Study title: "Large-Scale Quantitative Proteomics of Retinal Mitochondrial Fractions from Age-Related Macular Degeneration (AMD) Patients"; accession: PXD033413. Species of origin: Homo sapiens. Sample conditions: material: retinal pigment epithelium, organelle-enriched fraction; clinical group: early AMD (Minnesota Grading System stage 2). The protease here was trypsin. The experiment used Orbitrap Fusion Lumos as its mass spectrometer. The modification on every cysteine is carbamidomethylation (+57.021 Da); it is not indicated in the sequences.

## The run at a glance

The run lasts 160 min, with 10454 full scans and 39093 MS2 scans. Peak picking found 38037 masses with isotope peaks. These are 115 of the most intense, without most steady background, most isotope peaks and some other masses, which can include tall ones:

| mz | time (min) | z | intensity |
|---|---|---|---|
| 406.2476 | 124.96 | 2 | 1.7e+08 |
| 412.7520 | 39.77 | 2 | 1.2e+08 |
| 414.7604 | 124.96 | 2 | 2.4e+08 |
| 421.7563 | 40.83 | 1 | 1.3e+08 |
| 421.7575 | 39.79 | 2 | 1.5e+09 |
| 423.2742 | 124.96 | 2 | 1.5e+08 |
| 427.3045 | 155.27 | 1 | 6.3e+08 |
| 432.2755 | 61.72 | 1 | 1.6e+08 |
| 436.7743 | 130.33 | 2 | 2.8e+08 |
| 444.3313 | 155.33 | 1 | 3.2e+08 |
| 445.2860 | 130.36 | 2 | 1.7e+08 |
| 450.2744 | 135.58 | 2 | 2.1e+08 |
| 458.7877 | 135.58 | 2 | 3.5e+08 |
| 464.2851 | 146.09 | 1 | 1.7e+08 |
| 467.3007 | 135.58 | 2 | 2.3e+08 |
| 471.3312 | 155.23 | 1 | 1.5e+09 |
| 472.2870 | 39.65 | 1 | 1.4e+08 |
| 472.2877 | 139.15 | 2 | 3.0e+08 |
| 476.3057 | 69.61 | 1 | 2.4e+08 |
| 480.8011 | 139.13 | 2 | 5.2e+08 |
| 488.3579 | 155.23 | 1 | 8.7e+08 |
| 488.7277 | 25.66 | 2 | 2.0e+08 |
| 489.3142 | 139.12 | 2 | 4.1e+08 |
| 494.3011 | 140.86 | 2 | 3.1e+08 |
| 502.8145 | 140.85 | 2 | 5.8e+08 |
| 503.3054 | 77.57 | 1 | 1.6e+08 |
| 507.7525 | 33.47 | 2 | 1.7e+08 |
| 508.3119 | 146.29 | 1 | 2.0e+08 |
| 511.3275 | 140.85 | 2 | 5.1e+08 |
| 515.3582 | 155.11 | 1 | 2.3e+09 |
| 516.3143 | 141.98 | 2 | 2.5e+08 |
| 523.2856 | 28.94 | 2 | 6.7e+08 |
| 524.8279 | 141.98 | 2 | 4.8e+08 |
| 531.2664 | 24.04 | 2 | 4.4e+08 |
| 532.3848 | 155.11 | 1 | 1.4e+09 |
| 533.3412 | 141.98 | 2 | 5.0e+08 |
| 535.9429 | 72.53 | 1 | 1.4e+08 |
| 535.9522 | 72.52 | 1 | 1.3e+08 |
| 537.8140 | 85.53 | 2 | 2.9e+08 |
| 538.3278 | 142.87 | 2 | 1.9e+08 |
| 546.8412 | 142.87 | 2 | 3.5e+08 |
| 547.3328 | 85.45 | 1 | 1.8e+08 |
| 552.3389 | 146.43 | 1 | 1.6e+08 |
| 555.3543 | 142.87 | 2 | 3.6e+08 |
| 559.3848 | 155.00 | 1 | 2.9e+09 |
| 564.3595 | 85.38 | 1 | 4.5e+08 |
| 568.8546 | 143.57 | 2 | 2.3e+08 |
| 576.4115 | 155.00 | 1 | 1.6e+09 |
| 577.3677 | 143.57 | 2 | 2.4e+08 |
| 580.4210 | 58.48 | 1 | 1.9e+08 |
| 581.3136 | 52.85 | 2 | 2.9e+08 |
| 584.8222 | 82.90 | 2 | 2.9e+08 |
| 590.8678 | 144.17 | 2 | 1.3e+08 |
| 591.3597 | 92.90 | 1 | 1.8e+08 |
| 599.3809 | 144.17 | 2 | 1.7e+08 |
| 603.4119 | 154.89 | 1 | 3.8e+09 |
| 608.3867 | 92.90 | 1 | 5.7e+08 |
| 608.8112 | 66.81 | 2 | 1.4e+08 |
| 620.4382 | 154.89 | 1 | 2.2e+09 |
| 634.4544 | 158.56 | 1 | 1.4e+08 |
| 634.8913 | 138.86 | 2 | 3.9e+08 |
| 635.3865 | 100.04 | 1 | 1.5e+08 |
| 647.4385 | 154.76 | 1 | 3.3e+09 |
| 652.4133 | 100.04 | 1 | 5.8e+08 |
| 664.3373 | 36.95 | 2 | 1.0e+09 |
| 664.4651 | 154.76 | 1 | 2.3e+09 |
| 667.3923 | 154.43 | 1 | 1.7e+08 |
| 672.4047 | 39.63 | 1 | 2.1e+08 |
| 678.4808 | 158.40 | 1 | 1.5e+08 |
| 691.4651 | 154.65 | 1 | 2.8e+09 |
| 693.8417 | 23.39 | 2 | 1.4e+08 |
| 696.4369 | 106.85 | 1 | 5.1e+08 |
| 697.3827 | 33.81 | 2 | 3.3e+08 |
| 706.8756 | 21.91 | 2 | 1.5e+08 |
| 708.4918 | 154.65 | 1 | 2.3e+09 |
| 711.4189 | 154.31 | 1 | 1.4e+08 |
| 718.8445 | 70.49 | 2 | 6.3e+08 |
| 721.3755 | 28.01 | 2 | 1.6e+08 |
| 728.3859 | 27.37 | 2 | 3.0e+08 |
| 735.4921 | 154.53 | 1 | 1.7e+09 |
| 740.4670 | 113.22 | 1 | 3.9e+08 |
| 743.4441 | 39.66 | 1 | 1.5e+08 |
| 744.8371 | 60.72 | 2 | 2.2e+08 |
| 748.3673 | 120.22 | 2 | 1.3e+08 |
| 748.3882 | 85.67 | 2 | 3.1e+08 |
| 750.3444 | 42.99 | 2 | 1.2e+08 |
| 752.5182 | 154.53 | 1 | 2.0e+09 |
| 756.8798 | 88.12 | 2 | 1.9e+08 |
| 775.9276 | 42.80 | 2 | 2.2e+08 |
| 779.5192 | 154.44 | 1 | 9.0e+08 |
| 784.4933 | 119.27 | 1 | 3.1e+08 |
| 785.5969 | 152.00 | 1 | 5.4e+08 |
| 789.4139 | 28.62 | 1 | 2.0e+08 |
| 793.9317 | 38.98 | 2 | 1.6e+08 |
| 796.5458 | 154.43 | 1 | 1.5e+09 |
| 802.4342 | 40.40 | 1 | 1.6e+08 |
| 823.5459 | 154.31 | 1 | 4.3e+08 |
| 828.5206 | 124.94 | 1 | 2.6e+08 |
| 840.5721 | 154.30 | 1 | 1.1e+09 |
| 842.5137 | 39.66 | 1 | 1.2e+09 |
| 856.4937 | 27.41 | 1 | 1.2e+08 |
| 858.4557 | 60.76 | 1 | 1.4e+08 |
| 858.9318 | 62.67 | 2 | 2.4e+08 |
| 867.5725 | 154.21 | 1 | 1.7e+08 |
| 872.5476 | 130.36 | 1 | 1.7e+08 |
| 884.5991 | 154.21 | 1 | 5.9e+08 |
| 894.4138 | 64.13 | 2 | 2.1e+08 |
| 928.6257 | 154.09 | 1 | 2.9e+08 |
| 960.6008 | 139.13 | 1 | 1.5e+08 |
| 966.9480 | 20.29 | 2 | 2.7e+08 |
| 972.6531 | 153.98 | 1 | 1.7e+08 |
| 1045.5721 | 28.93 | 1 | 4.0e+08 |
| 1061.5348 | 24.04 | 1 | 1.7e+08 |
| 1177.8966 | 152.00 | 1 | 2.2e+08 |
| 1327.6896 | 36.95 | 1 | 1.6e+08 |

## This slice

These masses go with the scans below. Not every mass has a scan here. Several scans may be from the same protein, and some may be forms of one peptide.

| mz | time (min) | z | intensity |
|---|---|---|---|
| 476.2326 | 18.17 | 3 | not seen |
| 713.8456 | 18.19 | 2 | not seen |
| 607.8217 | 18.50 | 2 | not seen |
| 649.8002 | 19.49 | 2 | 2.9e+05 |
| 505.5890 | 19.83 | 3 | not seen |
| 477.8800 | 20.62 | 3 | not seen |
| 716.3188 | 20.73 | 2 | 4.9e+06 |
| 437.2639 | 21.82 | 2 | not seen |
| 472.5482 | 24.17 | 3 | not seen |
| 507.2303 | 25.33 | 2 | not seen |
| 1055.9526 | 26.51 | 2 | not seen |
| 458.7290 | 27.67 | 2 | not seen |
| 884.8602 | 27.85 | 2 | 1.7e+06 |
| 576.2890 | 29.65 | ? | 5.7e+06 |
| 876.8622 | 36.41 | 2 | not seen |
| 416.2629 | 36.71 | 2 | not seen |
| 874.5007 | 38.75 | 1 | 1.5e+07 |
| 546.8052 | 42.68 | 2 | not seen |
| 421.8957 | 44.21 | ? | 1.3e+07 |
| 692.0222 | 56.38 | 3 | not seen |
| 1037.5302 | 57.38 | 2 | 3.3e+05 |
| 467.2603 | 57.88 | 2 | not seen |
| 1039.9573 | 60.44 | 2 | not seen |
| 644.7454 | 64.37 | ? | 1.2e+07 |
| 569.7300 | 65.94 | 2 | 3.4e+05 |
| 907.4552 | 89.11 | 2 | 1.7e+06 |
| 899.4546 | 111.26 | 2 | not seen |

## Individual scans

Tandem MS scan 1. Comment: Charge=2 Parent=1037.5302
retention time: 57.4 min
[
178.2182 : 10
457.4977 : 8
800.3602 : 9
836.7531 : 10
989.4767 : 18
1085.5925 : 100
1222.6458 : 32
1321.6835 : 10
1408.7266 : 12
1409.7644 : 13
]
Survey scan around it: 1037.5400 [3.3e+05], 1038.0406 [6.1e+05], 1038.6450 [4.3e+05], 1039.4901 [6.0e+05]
Matched peaks:
* 1085.5925 = y10
* 1222.6458 = y11
* 1408.7266 = y13
* 989.4767 = b10
Candidates: {"GSGVTTYSVHPGTVQSELVR": "60%"}
Protein: Retinol dehydrogenase 11 (RDH11, Q8TC12), if the peptide is right

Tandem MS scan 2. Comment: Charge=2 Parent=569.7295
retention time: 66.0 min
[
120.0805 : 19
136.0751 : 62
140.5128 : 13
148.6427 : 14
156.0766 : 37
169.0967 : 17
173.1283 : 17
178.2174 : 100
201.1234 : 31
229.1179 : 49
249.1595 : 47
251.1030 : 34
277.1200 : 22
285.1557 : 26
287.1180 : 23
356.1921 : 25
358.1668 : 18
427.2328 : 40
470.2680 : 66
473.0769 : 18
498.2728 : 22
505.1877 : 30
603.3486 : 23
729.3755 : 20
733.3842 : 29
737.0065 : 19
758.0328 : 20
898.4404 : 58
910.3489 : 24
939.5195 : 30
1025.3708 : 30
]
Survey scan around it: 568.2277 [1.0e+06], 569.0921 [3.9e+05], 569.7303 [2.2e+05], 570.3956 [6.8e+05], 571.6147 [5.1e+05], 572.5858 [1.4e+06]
Matched peaks:
* 156.0766 = y1
* 287.1180 = y2
* 505.1877 = y4
* 910.3489 = y7
* 1025.3708 = y8
* 229.1179 = b2
* 358.1668 = b3
* 201.1234 = a2
* 120.0805 = imm F
Candidates: {"IDEFESMMH": "99%"}
Protein: Ermin (ERMN, Q8TAM6)

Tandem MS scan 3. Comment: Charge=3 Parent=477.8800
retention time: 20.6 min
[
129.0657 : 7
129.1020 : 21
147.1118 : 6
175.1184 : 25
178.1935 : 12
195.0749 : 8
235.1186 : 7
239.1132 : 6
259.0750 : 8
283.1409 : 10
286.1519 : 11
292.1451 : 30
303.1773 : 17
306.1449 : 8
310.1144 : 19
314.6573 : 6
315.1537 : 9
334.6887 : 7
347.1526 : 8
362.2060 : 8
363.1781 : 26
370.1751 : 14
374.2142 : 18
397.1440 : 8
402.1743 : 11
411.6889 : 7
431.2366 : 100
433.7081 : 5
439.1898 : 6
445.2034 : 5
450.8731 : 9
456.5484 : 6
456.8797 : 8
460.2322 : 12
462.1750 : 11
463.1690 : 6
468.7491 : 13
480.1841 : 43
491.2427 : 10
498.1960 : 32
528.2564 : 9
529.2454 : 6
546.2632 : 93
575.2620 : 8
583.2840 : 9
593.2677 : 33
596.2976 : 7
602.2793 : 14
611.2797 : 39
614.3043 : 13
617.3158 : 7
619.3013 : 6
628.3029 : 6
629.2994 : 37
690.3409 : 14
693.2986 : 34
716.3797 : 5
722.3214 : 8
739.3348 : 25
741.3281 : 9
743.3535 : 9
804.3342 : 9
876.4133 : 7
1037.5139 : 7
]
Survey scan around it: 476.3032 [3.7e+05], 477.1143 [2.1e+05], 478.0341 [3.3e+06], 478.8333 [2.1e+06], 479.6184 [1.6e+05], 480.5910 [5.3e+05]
Matched peaks:
* 175.1184 = y1
* 303.1773 = y2
* 374.2142 = y3
* 431.2366 = y4
* 546.2632 = y5
* 693.2986 = y6
* 347.1526 = y6^2
* 310.1144 = b3
* 397.1440 = b4
* 498.1960 = b5
* 611.2797 = b6
* 306.1449 = b6^2
* 739.3348 = b7
* 370.1751 = b7^2
* 286.1519 = y2-NH3
* 528.2564 = y5-H2O
* 629.2994 = y6-CH4SO
* 315.1537 = y6-CH4SO^2
* 804.3342 = y7-NH3
* 402.1743 = y7-H2O^2
* 480.1841 = b5-H2O
* 593.2677 = b6-H2O
* 583.2840 = a6
* 456.5484 = p-CH4SO^3
* 129.0657 = internal GA
* 456.8797 = p-CH4SO^3 M+1
Candidates: {"DGHSTLQM[+15.9949]DGAQR": "99%"}
Protein: Inward rectifier potassium channel 13 (KCNJ13, O60928)

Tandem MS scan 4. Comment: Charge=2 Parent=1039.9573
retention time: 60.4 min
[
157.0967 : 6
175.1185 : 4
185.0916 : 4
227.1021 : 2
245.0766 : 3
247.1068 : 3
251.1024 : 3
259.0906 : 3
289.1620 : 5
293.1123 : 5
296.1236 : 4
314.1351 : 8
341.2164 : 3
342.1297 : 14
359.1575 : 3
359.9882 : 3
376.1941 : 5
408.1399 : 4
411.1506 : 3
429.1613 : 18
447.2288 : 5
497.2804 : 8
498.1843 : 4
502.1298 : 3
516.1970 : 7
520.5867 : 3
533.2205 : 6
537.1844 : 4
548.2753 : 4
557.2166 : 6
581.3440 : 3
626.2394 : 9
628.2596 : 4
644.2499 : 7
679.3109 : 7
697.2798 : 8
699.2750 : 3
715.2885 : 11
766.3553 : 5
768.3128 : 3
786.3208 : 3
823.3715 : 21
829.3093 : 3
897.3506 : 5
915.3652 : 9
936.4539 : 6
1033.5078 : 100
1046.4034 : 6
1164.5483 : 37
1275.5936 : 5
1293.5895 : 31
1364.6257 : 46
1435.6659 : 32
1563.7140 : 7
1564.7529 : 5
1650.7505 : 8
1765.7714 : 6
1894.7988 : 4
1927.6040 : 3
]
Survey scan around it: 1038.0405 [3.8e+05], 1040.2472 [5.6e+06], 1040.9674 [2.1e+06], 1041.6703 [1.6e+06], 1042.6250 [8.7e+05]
Matched peaks:
* 175.1185 = y1
* 289.1620 = y2
* 376.1941 = y3
* 447.2288 = y4
* 548.2753 = y5
* 679.3109 = y6
* 766.3553 = y7
* 823.3715 = y8
* 936.4539 = y9
* 1033.5078 = y10
* 1164.5483 = y11
* 1293.5895 = y12
* 1364.6257 = y13
* 1435.6659 = y14
* 1563.7140 = y15
* 1650.7505 = y16
* 1765.7714 = y17
* 1894.7988 = y18
* 185.0916 = b2
* 314.1351 = b3
* 429.1613 = b4
* 516.1970 = b5
* 644.2499 = b6
* 715.2885 = b7
* 786.3208 = b8
* 915.3652 = b9
* 1046.4034 = b10
* 1275.5936 = y12-H2O
* 296.1236 = b3-H2O
* 411.1506 = b4-H2O
* 498.1843 = b5-H2O
* 626.2394 = b6-H2O
* 697.2798 = b7-H2O
* 768.3128 = b8-H2O
* 897.3506 = b9-H2O
* 157.0967 = a2
* 227.1021 = internal PE
* 245.0766 = internal ED
* 342.1297 = internal PED
* 557.2166 = internal PEDSQ
* 628.2596 = internal PEDSQA
Candidates: {"SPEDSQAAEMPIGSMTASNR": "99%"}
Protein: Zinc transporter ZIP12 (SLC39A12, Q504Y0)

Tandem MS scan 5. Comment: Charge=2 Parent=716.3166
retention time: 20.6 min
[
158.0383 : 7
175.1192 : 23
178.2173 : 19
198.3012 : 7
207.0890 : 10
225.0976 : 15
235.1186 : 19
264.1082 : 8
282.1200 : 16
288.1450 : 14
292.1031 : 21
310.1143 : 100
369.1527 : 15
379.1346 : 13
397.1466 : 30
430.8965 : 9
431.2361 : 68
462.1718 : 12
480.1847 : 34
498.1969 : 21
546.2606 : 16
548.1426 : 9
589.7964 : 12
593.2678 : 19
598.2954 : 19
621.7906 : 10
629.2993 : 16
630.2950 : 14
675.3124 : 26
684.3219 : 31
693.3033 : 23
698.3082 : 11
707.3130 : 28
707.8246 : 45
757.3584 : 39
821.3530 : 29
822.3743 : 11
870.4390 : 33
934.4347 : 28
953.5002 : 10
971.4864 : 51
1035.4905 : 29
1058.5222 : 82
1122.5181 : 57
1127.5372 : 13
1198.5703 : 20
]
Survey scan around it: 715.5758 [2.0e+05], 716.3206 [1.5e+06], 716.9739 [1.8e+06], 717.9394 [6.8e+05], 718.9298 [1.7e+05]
Same neutral mass as scan 3, at another charge and at about the same time. Recurring here: scan 3's b3, b4, b5, y1, y4, y5 and y6.
Matched peaks:
* 175.1192 = y1
* 431.2361 = y4
* 546.2606 = y5
* 693.3033 = y6
* 821.3530 = y7
* 934.4347 = y8
* 1035.4905 = y9
* 1122.5181 = y10
* 630.2950 = y11^2
* 310.1143 = b3
* 397.1466 = b4
* 498.1969 = b5
* 629.2993 = y6-CH4SO
* 757.3584 = y7-CH4SO
* 870.4390 = y8-CH4SO
* 971.4864 = y9-CH4SO
* 1058.5222 = y10-CH4SO
* 598.2954 = y11-CH4SO^2
* 621.7906 = y11-NH3^2
* 292.1031 = b3-H2O
* 379.1346 = b4-H2O
* 480.1847 = b5-H2O
* 593.2678 = b6-H2O
* 822.3743 = b8-CH4SO
* 282.1200 = a3
* 369.1527 = a4
* 684.3219 = p-CH4SO^2
* 707.3130 = p-H2O^2
* 207.0890 = internal HS-H2O
* 225.0976 = internal HS
Candidates: {"DGHSTLQM[+15.9949]DGAQR": "99%"}
Protein: Inward rectifier potassium channel 13 (KCNJ13, O60928)

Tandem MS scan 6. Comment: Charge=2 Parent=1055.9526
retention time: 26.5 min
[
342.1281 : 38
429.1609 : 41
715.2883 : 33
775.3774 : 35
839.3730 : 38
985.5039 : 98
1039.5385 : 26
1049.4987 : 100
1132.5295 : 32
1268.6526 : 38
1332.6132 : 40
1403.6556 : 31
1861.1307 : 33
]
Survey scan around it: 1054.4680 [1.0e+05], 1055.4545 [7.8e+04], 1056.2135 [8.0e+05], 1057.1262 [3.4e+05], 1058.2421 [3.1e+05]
Matched peaks:
* 839.3730 = y8
* 1049.4987 = y10
* 429.1609 = b4
* 715.2883 = b7
* 985.5039 = y10-CH4SO
* 1332.6132 = y13-CH4SO
* 1403.6556 = y14-CH4SO
* 342.1281 = internal PED
Candidates: {"SPEDSQAAEM[+15.9949]PIGSM[+15.9949]TASNR": "60%"}
Protein: Zinc transporter ZIP12 (SLC39A12, Q504Y0), if the peptide is right

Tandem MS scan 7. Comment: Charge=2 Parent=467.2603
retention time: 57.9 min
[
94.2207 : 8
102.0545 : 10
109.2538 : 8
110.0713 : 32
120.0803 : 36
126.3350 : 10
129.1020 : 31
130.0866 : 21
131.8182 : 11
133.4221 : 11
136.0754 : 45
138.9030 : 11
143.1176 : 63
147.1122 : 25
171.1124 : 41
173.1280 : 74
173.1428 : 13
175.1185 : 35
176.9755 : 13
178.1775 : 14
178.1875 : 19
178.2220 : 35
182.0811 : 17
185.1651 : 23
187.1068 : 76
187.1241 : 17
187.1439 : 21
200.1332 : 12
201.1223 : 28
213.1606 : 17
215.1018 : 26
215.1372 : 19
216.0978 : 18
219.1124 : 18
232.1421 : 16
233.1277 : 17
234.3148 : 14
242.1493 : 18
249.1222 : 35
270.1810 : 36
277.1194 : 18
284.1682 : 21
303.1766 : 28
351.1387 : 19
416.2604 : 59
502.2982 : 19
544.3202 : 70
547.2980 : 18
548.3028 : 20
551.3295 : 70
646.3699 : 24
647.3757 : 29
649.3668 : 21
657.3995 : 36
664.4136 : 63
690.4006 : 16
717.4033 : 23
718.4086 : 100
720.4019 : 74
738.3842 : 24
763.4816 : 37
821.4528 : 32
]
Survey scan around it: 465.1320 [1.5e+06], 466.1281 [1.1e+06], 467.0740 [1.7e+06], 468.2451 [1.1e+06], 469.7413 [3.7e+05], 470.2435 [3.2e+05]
Matched peaks:
* 175.1185 = y1
* 232.1421 = y2
* 303.1766 = y3
* 416.2604 = y4
* 544.3202 = y5
* 657.3995 = y6
* 277.1194 = b2
* 102.0545 = a1
* 249.1222 = a2
* 120.0803 = imm F
Candidates: {"EFIQLAGR": "99%"}
Protein: Protein VAC14 homolog (VAC14, Q08AM6)

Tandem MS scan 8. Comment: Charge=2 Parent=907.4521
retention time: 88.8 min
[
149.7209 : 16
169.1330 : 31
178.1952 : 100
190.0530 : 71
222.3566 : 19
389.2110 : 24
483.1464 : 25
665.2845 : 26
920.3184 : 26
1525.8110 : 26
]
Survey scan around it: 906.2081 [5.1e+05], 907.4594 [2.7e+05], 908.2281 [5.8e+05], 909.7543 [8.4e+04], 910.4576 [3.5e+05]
Matched peaks:
* 389.2110 = y3
* 1525.8110 = y14
* 190.0530 = b1
Candidates: {"[+42.0106]-M[+15.9949]VPVENTEGPSLLNQK": "60%"}
Protein: Solute carrier family 2, facilitated glucose transporter member 12 (SLC2A12, Q8TD20), if the peptide is right

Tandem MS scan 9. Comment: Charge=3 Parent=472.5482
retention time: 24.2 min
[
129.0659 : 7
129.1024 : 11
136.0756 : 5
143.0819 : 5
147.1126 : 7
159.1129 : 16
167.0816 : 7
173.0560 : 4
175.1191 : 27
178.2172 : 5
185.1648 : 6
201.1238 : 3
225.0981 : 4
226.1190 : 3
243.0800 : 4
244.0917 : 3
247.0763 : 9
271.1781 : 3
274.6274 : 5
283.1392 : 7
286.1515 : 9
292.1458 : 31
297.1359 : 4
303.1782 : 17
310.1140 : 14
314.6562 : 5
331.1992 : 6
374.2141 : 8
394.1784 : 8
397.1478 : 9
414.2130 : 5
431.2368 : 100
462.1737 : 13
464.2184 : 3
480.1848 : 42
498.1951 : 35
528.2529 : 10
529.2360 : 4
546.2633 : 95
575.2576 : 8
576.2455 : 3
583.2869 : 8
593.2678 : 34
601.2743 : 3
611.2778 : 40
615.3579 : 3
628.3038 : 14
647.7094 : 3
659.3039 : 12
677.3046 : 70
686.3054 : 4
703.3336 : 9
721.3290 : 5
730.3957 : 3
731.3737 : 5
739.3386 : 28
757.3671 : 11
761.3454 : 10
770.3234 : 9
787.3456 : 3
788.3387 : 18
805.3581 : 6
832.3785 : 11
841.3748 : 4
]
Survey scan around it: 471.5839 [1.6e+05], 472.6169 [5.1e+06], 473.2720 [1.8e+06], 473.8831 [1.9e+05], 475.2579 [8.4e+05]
Relative to scan 3, the neutral mass is about 16.00 Da lighter. The peaks in common include scan 3's b5, b6, b7, y1, y2, y3, y4 and y5. Shifted by that mass: that scan's y6 to 677.3046.
Matched peaks:
* 175.1191 = y1
* 303.1782 = y2
* 374.2141 = y3
* 431.2368 = y4
* 546.2633 = y5
* 677.3046 = y6
* 805.3581 = y7
* 173.0560 = b2
* 310.1140 = b3
* 397.1478 = b4
* 498.1951 = b5
* 611.2778 = b6
* 739.3386 = b7
* 286.1515 = y2-NH3
* 414.2130 = y4-NH3
* 528.2529 = y5-H2O
* 529.2360 = y5-NH3
* 787.3456 = y7-H2O
* 788.3387 = y7-NH3
* 394.1784 = y7-H2O^2
* 480.1848 = b5-H2O
* 593.2678 = b6-H2O
* 297.1359 = b6-H2O^2
* 721.3290 = b7-H2O
* 583.2869 = a6
* 129.0659 = internal GA
* 225.0981 = internal HS
* 244.0917 = internal DGA
* 247.0763 = internal MD
Candidates: {"DGHSTLQMDGAQR": "99%"}
Protein: Inward rectifier potassium channel 13 (KCNJ13, O60928)

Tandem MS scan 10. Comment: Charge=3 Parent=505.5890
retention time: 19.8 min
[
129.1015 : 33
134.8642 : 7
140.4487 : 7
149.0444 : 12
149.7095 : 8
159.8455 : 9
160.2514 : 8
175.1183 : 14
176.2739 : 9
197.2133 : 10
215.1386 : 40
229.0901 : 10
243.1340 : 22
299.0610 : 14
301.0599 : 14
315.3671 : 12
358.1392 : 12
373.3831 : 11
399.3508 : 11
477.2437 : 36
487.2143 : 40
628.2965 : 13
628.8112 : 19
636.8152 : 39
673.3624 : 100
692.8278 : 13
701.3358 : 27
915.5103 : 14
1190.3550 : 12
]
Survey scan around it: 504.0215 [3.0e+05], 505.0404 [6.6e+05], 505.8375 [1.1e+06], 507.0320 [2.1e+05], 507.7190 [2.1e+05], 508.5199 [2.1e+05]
Matched peaks:
* 175.1183 = y1
* 477.2437 = y4
* 673.3624 = y6
* 915.5103 = y8
* 636.8152 = y11^2
* 701.3358 = y12^2
* 243.1340 = b2
* 628.2965 = y11-NH3^2
* 692.8278 = y12-NH3^2
* 215.1386 = a2
Candidates: {"LENNENKPVTNSR": "99%"}
Protein: YTH domain-containing family protein 2 (YTHDF2, Q9Y5A9)

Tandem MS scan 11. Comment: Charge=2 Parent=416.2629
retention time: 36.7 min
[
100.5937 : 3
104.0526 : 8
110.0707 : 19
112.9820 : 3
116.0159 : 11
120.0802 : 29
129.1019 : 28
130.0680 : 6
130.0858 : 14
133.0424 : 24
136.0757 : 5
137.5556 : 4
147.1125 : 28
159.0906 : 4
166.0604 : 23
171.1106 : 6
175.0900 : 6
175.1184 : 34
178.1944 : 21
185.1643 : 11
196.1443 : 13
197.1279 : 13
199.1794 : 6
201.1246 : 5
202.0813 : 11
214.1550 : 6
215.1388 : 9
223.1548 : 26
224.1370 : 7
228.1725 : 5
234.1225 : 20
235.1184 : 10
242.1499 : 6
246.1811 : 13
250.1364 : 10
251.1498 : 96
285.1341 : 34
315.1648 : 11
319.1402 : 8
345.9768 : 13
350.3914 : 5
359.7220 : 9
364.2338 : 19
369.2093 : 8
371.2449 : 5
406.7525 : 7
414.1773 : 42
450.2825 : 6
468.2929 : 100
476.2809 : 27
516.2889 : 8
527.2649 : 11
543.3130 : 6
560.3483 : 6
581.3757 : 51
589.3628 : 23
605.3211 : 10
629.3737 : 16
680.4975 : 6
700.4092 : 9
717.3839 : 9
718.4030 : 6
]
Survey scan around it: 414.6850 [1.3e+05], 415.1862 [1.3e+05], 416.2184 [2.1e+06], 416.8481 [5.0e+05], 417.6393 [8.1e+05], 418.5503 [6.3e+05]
Matched peaks:
* 175.1184 = y1
* 468.2929 = y4
* 581.3757 = y5
* 359.7220 = y6^2
* 251.1498 = b2
* 364.2338 = b3
* 450.2825 = y4-H2O
* 223.1548 = a2
* 110.0707 = imm H
Candidates: {"LHLPPVR": "80%"}
Protein: Alpha-2-macroglobulin receptor-associated protein (LRPAP1, P30533), if the peptide is right

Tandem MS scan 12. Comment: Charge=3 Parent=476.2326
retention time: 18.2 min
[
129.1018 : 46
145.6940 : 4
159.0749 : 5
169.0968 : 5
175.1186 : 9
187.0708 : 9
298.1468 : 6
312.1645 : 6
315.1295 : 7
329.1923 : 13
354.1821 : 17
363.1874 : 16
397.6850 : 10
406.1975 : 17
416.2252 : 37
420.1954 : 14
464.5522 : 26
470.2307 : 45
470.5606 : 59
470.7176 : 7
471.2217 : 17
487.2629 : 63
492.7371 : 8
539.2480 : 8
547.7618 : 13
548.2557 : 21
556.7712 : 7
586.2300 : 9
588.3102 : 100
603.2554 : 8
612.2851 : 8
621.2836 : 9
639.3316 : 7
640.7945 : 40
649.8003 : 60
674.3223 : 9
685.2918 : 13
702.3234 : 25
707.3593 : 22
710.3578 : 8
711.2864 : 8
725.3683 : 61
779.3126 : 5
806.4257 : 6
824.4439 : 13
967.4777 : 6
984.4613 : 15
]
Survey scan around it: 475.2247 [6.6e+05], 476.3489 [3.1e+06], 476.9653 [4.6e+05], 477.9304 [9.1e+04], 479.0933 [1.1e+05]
Matched peaks:
* 175.1186 = y1
* 329.1923 = y3
* 416.2252 = y4
* 487.2629 = y5
* 588.3102 = y6
* 725.3683 = y7
* 363.1874 = y7^2
* 824.4439 = y8
* 984.4613 = y9
* 492.7371 = y9^2
* 556.7712 = y10^2
* 621.2836 = y11^2
* 649.8003 = y12^2
* 603.2554 = b5
* 702.3234 = b6
* 420.1954 = b7^2
* 470.7176 = b8^2
* 312.1645 = y3-NH3
* 707.3593 = y7-H2O
* 354.1821 = y7-H2O^2
* 806.4257 = y8-H2O
* 547.7618 = y10-H2O^2
* 548.2557 = y10-NH3^2
* 612.2851 = y11-H2O^2
* 640.7945 = y12-H2O^2
* 169.0968 = b2-NH3
* 586.2300 = b5-NH3
* 685.2918 = b6-NH3
* 470.2307 = p-H2O^3
* 470.5606 = p-NH3^3
* 159.0749 = internal AS
* 187.0708 = internal GE
* 315.1295 = internal GEQ
Candidates: {"KGEQCVHTASGPR": "99%"}
Protein: Neurogenic locus notch homolog protein 2 (NOTCH2, Q04721)

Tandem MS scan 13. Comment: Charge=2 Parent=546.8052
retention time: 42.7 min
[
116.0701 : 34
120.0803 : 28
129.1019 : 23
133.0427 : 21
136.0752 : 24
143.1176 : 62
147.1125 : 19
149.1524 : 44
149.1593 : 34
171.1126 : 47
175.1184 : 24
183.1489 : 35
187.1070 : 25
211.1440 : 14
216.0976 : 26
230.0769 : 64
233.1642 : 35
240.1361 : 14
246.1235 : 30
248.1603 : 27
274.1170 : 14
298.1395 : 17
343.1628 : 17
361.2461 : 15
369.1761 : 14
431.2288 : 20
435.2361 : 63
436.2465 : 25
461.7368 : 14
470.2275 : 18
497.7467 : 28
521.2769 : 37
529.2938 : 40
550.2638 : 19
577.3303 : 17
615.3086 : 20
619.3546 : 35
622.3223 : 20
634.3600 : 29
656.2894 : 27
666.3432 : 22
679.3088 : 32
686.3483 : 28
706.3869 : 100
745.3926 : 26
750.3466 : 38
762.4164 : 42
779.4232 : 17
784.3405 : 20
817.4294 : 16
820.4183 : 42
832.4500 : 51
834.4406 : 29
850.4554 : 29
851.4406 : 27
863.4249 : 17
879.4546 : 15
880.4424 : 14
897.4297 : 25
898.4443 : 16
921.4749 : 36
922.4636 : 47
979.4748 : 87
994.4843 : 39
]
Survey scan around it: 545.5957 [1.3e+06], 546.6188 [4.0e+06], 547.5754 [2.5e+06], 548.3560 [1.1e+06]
Matched peaks: none
Candidates: unidentified
Seems to contain ions of: LGCQICLTK, charge 2, m/z 546.78; its peaks: y1 147.1125, b2 171.1126, y2 248.1603, y3 361.2461, y4 521.2769, y5 634.3600, y6 762.4164, y8 979.4748

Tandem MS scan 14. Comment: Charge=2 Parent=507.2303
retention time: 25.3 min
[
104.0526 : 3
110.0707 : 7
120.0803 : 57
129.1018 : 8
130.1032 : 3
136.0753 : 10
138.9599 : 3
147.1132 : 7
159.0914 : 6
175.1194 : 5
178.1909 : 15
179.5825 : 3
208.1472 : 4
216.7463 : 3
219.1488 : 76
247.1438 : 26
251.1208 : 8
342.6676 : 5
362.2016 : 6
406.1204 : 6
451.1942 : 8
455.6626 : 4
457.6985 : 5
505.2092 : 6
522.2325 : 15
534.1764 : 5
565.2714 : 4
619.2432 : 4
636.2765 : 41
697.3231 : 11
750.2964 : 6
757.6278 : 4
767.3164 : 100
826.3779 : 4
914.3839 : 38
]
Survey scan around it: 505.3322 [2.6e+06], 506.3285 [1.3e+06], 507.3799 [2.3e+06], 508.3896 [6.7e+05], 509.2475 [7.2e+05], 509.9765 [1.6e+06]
Matched peaks:
* 147.1132 = y1
* 362.2016 = y3
* 522.2325 = y4
* 636.2765 = y5
* 767.3164 = y6
* 914.3839 = y7
* 457.6985 = y7^2
* 247.1438 = b2
* 129.1018 = y1-H2O
* 505.2092 = y4-NH3
* 619.2432 = y5-NH3
* 750.2964 = y6-NH3
* 219.1488 = a2
* 406.1204 = internal MNC
* 534.1764 = internal MNCQ
* 104.0526 = imm M
* 120.0803 = imm F
Candidates: {"VFMNCQSK": "99%"}
Protein: UDP-glucose:glycoprotein glucosyltransferase 1 (UGGT1, Q9NYU2)

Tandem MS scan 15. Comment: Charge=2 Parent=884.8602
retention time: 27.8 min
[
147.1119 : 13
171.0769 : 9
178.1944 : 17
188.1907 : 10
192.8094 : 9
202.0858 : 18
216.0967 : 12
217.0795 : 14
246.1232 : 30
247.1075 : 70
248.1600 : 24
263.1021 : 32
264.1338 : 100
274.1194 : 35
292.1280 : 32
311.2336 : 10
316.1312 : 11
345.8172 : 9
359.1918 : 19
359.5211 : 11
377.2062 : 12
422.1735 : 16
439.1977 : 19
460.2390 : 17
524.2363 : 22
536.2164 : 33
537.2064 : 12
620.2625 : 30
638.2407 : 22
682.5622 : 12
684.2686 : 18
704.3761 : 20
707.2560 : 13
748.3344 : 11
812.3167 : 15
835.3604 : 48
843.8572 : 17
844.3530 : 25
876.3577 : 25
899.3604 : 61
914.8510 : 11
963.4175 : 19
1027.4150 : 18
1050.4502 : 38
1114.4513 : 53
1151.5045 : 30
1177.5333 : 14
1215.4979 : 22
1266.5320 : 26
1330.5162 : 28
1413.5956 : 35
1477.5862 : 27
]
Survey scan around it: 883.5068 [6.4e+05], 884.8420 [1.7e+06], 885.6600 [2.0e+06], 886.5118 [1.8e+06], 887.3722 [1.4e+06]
Matched peaks:
* 147.1119 = y1
* 248.1600 = y2
* 377.2062 = y3
* 524.2363 = y4
* 684.2686 = y5
* 812.3167 = y6
* 899.3604 = y7
* 1027.4150 = y8
* 1114.4513 = y9
* 1215.4979 = y10
* 1330.5162 = y11
* 1477.5862 = y12
* 292.1280 = b2
* 439.1977 = b3
* 359.1918 = y3-H2O
* 460.2390 = y4-CH4SO
* 835.3604 = y7-CH4SO
* 963.4175 = y8-CH4SO
* 1050.4502 = y9-CH4SO
* 1151.5045 = y10-CH4SO
* 1413.5956 = y12-CH4SO
* 274.1194 = b2-H2O
* 422.1735 = b3-NH3
* 536.2164 = b4-H2O
* 537.2064 = b4-NH3
* 638.2407 = b5-NH3
* 264.1338 = a2
* 876.3577 = p-NH3^2
* 216.0967 = internal SQ
* 217.0795 = internal DT
* 263.1021 = internal FD
Candidates: {"QYFDTSQSQCM[+15.9949]ETK": "99%"}
Protein: Zinc transporter ZIP12 (SLC39A12, Q504Y0)

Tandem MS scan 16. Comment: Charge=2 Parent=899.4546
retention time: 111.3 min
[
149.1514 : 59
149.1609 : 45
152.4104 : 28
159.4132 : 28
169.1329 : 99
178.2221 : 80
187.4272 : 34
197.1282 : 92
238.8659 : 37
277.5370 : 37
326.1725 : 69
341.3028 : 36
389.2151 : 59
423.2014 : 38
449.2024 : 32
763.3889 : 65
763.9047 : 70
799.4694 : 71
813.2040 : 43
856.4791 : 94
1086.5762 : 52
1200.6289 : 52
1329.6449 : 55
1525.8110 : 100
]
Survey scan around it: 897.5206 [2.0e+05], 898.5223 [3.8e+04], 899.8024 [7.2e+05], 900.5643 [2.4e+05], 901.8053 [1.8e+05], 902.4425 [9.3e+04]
Matched peaks:
* 389.2151 = y3
* 799.4694 = y7
* 856.4791 = y8
* 1086.5762 = y10
* 1200.6289 = y11
* 1329.6449 = y12
* 1525.8110 = y14
* 763.3889 = y14^2
* 326.1725 = internal PVE
Candidates: {"[+42.0106]-MVPVENTEGPSLLNQK": "90%"}
Protein: Solute carrier family 2, facilitated glucose transporter member 12 (SLC2A12, Q8TD20)

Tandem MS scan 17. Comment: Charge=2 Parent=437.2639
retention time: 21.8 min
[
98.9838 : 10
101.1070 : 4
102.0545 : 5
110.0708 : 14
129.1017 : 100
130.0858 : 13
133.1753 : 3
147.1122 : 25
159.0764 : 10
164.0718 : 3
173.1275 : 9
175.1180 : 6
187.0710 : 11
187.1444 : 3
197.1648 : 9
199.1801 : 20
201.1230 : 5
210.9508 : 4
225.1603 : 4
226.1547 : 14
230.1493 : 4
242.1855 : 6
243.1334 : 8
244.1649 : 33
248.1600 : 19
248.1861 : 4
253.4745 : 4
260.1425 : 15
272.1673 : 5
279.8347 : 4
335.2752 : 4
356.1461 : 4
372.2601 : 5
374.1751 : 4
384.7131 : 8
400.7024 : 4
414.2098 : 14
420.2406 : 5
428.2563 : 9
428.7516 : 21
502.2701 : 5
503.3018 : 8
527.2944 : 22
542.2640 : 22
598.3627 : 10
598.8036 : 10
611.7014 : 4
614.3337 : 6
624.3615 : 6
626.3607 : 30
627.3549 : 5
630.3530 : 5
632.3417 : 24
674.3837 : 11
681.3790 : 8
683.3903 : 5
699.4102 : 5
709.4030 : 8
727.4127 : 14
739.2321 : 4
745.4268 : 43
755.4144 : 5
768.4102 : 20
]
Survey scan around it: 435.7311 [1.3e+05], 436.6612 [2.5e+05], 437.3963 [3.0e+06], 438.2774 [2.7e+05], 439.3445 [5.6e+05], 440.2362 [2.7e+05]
Matched peaks:
* 147.1122 = y1
* 244.1649 = y2
* 372.2601 = y3
* 503.3018 = y4
* 632.3417 = y5
* 745.4268 = y6
* 242.1855 = b2
* 502.2701 = b4
* 727.4127 = b6
* 129.1017 = y1-H2O
* 130.0858 = y1-NH3
* 226.1547 = y2-H2O
* 614.3337 = y5-H2O
* 225.1603 = b2-NH3
* 709.4030 = b6-H2O
* 101.1070 = a1
* 428.2563 = p-H2O^2
* 428.7516 = p-NH3^2
* 374.1751 = internal LEM
* 102.0545 = imm E
Candidates: {"KLEMKPK": "99%"}
Protein: C-X-C motif chemokine 14 (CXCL14, O95715)

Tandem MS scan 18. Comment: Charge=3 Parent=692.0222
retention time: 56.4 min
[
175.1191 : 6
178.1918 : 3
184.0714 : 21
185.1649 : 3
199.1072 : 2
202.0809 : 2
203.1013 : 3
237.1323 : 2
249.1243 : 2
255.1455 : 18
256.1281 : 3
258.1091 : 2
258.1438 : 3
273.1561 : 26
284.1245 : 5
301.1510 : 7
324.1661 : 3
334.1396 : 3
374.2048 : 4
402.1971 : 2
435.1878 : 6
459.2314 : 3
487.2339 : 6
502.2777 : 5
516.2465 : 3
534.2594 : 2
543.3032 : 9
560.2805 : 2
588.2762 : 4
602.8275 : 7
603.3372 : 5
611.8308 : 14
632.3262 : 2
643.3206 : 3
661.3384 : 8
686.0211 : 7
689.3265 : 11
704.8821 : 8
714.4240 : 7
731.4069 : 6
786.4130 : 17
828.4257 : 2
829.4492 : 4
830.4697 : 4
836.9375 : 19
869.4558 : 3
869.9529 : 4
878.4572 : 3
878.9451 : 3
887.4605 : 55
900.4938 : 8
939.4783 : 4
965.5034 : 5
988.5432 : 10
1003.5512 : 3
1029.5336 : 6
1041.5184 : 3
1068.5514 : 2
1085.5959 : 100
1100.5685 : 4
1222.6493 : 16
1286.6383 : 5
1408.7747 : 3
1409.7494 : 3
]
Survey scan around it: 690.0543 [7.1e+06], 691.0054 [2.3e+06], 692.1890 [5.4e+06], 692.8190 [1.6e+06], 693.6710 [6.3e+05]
Matched peaks:
* 175.1191 = y1
* 731.4069 = y6
* 830.4697 = y7
* 988.5432 = y9
* 1085.5959 = y10
* 543.3032 = y10^2
* 1222.6493 = y11
* 611.8308 = y11^2
* 704.8821 = y13^2
* 786.4130 = y14^2
* 836.9375 = y15^2
* 887.4605 = y16^2
* 965.5034 = y18^2
* 202.0809 = b3
* 301.1510 = b4
* 402.1971 = b5
* 602.8275 = y11-H2O^2
* 828.4257 = y15-NH3^2
* 878.4572 = y16-H2O^2
* 878.9451 = y16-NH3^2
* 184.0714 = b3-H2O
* 273.1561 = a4
* 374.2048 = a5
* 686.0211 = p-H2O^3
* 203.1013 = internal TT
* 256.1281 = internal PGT
* 258.1438 = internal GVT
* 324.1661 = internal SVH
* 487.2339 = internal YSVH
Candidates: {"GSGVTTYSVHPGTVQSELVR": "99%"}
Protein: Retinol dehydrogenase 11 (RDH11, Q8TC12)

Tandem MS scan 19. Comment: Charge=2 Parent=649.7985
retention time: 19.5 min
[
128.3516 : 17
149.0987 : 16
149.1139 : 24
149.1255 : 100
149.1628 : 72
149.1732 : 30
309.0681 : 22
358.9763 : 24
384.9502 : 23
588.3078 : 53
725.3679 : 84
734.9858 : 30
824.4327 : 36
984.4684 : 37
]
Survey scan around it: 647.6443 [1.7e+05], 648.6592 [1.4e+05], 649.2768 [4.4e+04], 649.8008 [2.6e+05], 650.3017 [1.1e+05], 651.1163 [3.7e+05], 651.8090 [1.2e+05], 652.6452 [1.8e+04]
Compared with scan 12, this peptide measures about 128.09 Da lighter. Shared peaks include scan 12's y6, y7, y8 and y9.
Matched peaks:
* 588.3078 = y6
* 725.3679 = y7
* 824.4327 = y8
* 984.4684 = y9
Candidates: {"GEQCVHTASGPR": "90%"}
Protein: Neurogenic locus notch homolog protein 2 (NOTCH2, Q04721)

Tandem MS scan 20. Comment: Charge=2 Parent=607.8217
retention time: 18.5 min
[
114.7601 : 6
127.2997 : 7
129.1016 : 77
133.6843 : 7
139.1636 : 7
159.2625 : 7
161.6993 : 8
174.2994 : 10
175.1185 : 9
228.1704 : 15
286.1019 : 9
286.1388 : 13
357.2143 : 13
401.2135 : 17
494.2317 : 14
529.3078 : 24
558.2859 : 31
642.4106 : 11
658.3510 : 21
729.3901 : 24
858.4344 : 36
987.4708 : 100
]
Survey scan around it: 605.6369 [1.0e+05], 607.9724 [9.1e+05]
Matched peaks:
* 175.1185 = y1
* 401.2135 = y3
* 529.3078 = y4
* 658.3510 = y5
* 729.3901 = y6
* 858.4344 = y7
* 987.4708 = y8
* 558.2859 = y9^2
* 228.1704 = b2
* 357.2143 = b3
Candidates: {"VKEEAEKPER": "99%"}
Protein: Glucosidase 2 subunit beta (PRKCSH, P14314)

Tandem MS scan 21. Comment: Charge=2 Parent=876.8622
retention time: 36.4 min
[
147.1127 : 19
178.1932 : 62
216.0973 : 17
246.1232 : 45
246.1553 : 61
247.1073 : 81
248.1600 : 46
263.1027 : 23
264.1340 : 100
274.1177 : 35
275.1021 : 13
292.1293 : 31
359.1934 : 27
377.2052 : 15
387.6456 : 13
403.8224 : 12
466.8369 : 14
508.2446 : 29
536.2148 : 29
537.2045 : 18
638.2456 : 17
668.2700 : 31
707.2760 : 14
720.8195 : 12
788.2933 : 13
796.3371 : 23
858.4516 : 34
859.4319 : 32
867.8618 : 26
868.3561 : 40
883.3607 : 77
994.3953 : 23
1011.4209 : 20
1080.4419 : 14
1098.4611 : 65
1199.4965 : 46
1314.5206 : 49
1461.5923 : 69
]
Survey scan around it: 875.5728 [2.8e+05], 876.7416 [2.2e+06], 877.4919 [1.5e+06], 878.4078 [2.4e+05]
Against scan 15, this peptide measures about 16.00 Da lighter. Recurring here: scan 15's b2, y1, y2 and y3. Moved by the same mass: that scan's y4 to 508.2446, y5 to 668.2700, y6 to 796.3371, y7 to 883.3607, y8 to 1011.4209.
Matched peaks:
* 147.1127 = y1
* 248.1600 = y2
* 377.2052 = y3
* 508.2446 = y4
* 668.2700 = y5
* 796.3371 = y6
* 883.3607 = y7
* 1011.4209 = y8
* 1098.4611 = y9
* 1199.4965 = y10
* 1314.5206 = y11
* 1461.5923 = y12
* 292.1293 = b2
* 359.1934 = y3-H2O
* 994.3953 = y8-NH3
* 1080.4419 = y9-H2O
* 274.1177 = b2-H2O
* 275.1021 = b2-NH3
* 536.2148 = b4-H2O
* 537.2045 = b4-NH3
* 638.2456 = b5-NH3
* 264.1340 = a2
* 867.8618 = p-H2O^2
* 868.3561 = p-NH3^2
* 216.0973 = internal SQ
* 263.1027 = internal FD
Candidates: {"QYFDTSQSQCMETK": "99%"}
Protein: Zinc transporter ZIP12 (SLC39A12, Q504Y0)

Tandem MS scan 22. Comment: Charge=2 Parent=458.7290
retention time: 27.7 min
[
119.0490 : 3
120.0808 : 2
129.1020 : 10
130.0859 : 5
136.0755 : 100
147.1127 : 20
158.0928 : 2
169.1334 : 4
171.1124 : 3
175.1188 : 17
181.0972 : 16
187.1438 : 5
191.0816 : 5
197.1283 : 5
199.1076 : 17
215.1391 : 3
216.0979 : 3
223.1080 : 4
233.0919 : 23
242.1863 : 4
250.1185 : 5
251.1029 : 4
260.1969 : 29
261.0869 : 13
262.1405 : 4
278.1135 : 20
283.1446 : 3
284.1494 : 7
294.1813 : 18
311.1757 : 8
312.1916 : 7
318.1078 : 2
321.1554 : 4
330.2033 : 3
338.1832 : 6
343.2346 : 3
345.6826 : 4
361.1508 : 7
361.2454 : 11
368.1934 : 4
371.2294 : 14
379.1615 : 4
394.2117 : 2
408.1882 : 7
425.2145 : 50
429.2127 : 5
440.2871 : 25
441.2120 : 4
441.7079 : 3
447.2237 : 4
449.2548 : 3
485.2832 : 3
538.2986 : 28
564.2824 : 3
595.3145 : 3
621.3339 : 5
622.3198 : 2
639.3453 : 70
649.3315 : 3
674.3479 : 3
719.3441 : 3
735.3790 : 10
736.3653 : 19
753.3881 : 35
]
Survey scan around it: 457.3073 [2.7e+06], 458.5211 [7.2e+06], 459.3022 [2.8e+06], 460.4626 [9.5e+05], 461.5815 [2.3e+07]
Matched peaks:
* 175.1188 = y1
* 338.1832 = y2
* 425.2145 = y3
* 538.2986 = y4
* 639.3453 = y5
* 753.3881 = y6
* 278.1135 = b2
* 379.1615 = b3
* 158.0928 = y1-NH3
* 321.1554 = y2-NH3
* 408.1882 = y3-NH3
* 621.3339 = y5-H2O
* 622.3198 = y5-NH3
* 735.3790 = y6-H2O
* 736.3653 = y6-NH3
* 368.1934 = y6-H2O^2
* 261.0869 = b2-NH3
* 361.1508 = b3-H2O
* 250.1185 = a2
* 187.1438 = internal TI-CO
* 197.1283 = internal TI-H2O
* 215.1391 = internal TI
* 216.0979 = internal NT
* 223.1080 = internal SY-CO
* 233.0919 = internal SY-H2O
* 251.1029 = internal SY
* 136.0755 = imm Y
Candidates: {"YNTISYR": "99%"}
Protein: Ermin (ERMN, Q8TAM6)

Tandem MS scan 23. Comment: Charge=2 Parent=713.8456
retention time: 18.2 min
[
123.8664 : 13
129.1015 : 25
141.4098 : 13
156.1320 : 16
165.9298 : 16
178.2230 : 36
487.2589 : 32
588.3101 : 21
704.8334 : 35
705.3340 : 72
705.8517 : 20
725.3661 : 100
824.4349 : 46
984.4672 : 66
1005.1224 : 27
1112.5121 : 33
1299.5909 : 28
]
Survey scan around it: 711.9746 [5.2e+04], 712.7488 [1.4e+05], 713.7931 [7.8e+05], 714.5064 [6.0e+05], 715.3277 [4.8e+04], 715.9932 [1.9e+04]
The same neutral mass as scan 12, in a different charge state and at about the same time. The peaks in common include that scan's y5, y6, y7, y8 and y9.
Matched peaks:
* 487.2589 = y5
* 588.3101 = y6
* 725.3661 = y7
* 824.4349 = y8
* 984.4672 = y9
* 1112.5121 = y10
* 704.8334 = p-H2O^2
* 705.3340 = p-NH3^2
Candidates: {"KGEQCVHTASGPR": "99%"}
Protein: Neurogenic locus notch homolog protein 2 (NOTCH2, Q04721)

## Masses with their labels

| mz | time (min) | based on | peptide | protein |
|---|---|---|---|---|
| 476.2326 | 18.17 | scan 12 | KGEQCVHTASGPR | NOTCH2 |
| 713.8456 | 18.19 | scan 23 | KGEQCVHTASGPR | NOTCH2 |
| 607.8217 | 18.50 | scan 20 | VKEEAEKPER | PRKCSH |
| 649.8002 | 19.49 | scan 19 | GEQCVHTASGPR | NOTCH2 |
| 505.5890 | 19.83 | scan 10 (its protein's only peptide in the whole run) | LENNENKPVTNSR | YTHDF2 (rests on one peptide) |
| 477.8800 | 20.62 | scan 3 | DGHSTLQM[+15.9949]DGAQR | KCNJ13 |
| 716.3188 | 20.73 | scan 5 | DGHSTLQM[+15.9949]DGAQR | KCNJ13 |
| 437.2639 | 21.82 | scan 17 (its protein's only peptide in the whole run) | KLEMKPK | CXCL14 (rests on one peptide) |
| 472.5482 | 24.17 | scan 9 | DGHSTLQMDGAQR | KCNJ13 |
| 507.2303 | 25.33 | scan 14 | VFMNCQSK | UGGT1 |
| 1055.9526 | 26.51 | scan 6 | SPEDSQAAEM[+15.9949]PIGSM[+15.9949]TASNR (uncertain) | SLC39A12, if the peptide is right |
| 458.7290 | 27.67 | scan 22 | YNTISYR | ERMN |
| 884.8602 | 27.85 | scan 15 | QYFDTSQSQCM[+15.9949]ETK | SLC39A12 |
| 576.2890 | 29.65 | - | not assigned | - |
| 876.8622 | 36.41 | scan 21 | QYFDTSQSQCMETK | SLC39A12 |
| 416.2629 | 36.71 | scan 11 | LHLPPVR (uncertain) | LRPAP1, if the peptide is right |
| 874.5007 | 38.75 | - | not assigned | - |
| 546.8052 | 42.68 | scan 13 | not assigned | - |
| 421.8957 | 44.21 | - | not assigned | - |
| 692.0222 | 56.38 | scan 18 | GSGVTTYSVHPGTVQSELVR | RDH11 |
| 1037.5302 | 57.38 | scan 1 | GSGVTTYSVHPGTVQSELVR (uncertain) | RDH11, if the peptide is right |
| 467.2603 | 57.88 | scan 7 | EFIQLAGR | VAC14 |
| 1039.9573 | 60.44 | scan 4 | SPEDSQAAEMPIGSMTASNR | SLC39A12 |
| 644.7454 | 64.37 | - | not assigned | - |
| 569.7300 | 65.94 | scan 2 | IDEFESMMH | ERMN |
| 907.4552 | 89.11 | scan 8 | [+42.0106]-M[+15.9949]VPVENTEGPSLLNQK (uncertain) | SLC2A12, if the peptide is right |
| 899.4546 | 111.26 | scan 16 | [+42.0106]-MVPVENTEGPSLLNQK | SLC2A12 |

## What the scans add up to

- Scans 2 and 22: 2 peptides of Ermin (ERMN, Q8TAM6). These scans cover residues 258-264 and 275-283 of its 284 residues.
- Scans 4, 15 and 21: 2 peptides of Zinc transporter ZIP12 (SLC39A12, Q504Y0). These scans cover residues 173-186 and 513-532 of its 691 residues. Scan 6 may belong here too.
- Scans 12, 19 and 23: 2 peptides of Neurogenic locus notch homolog protein 2 (NOTCH2, Q04721). These scans cover residues 1353-1365 of its 2471 residues.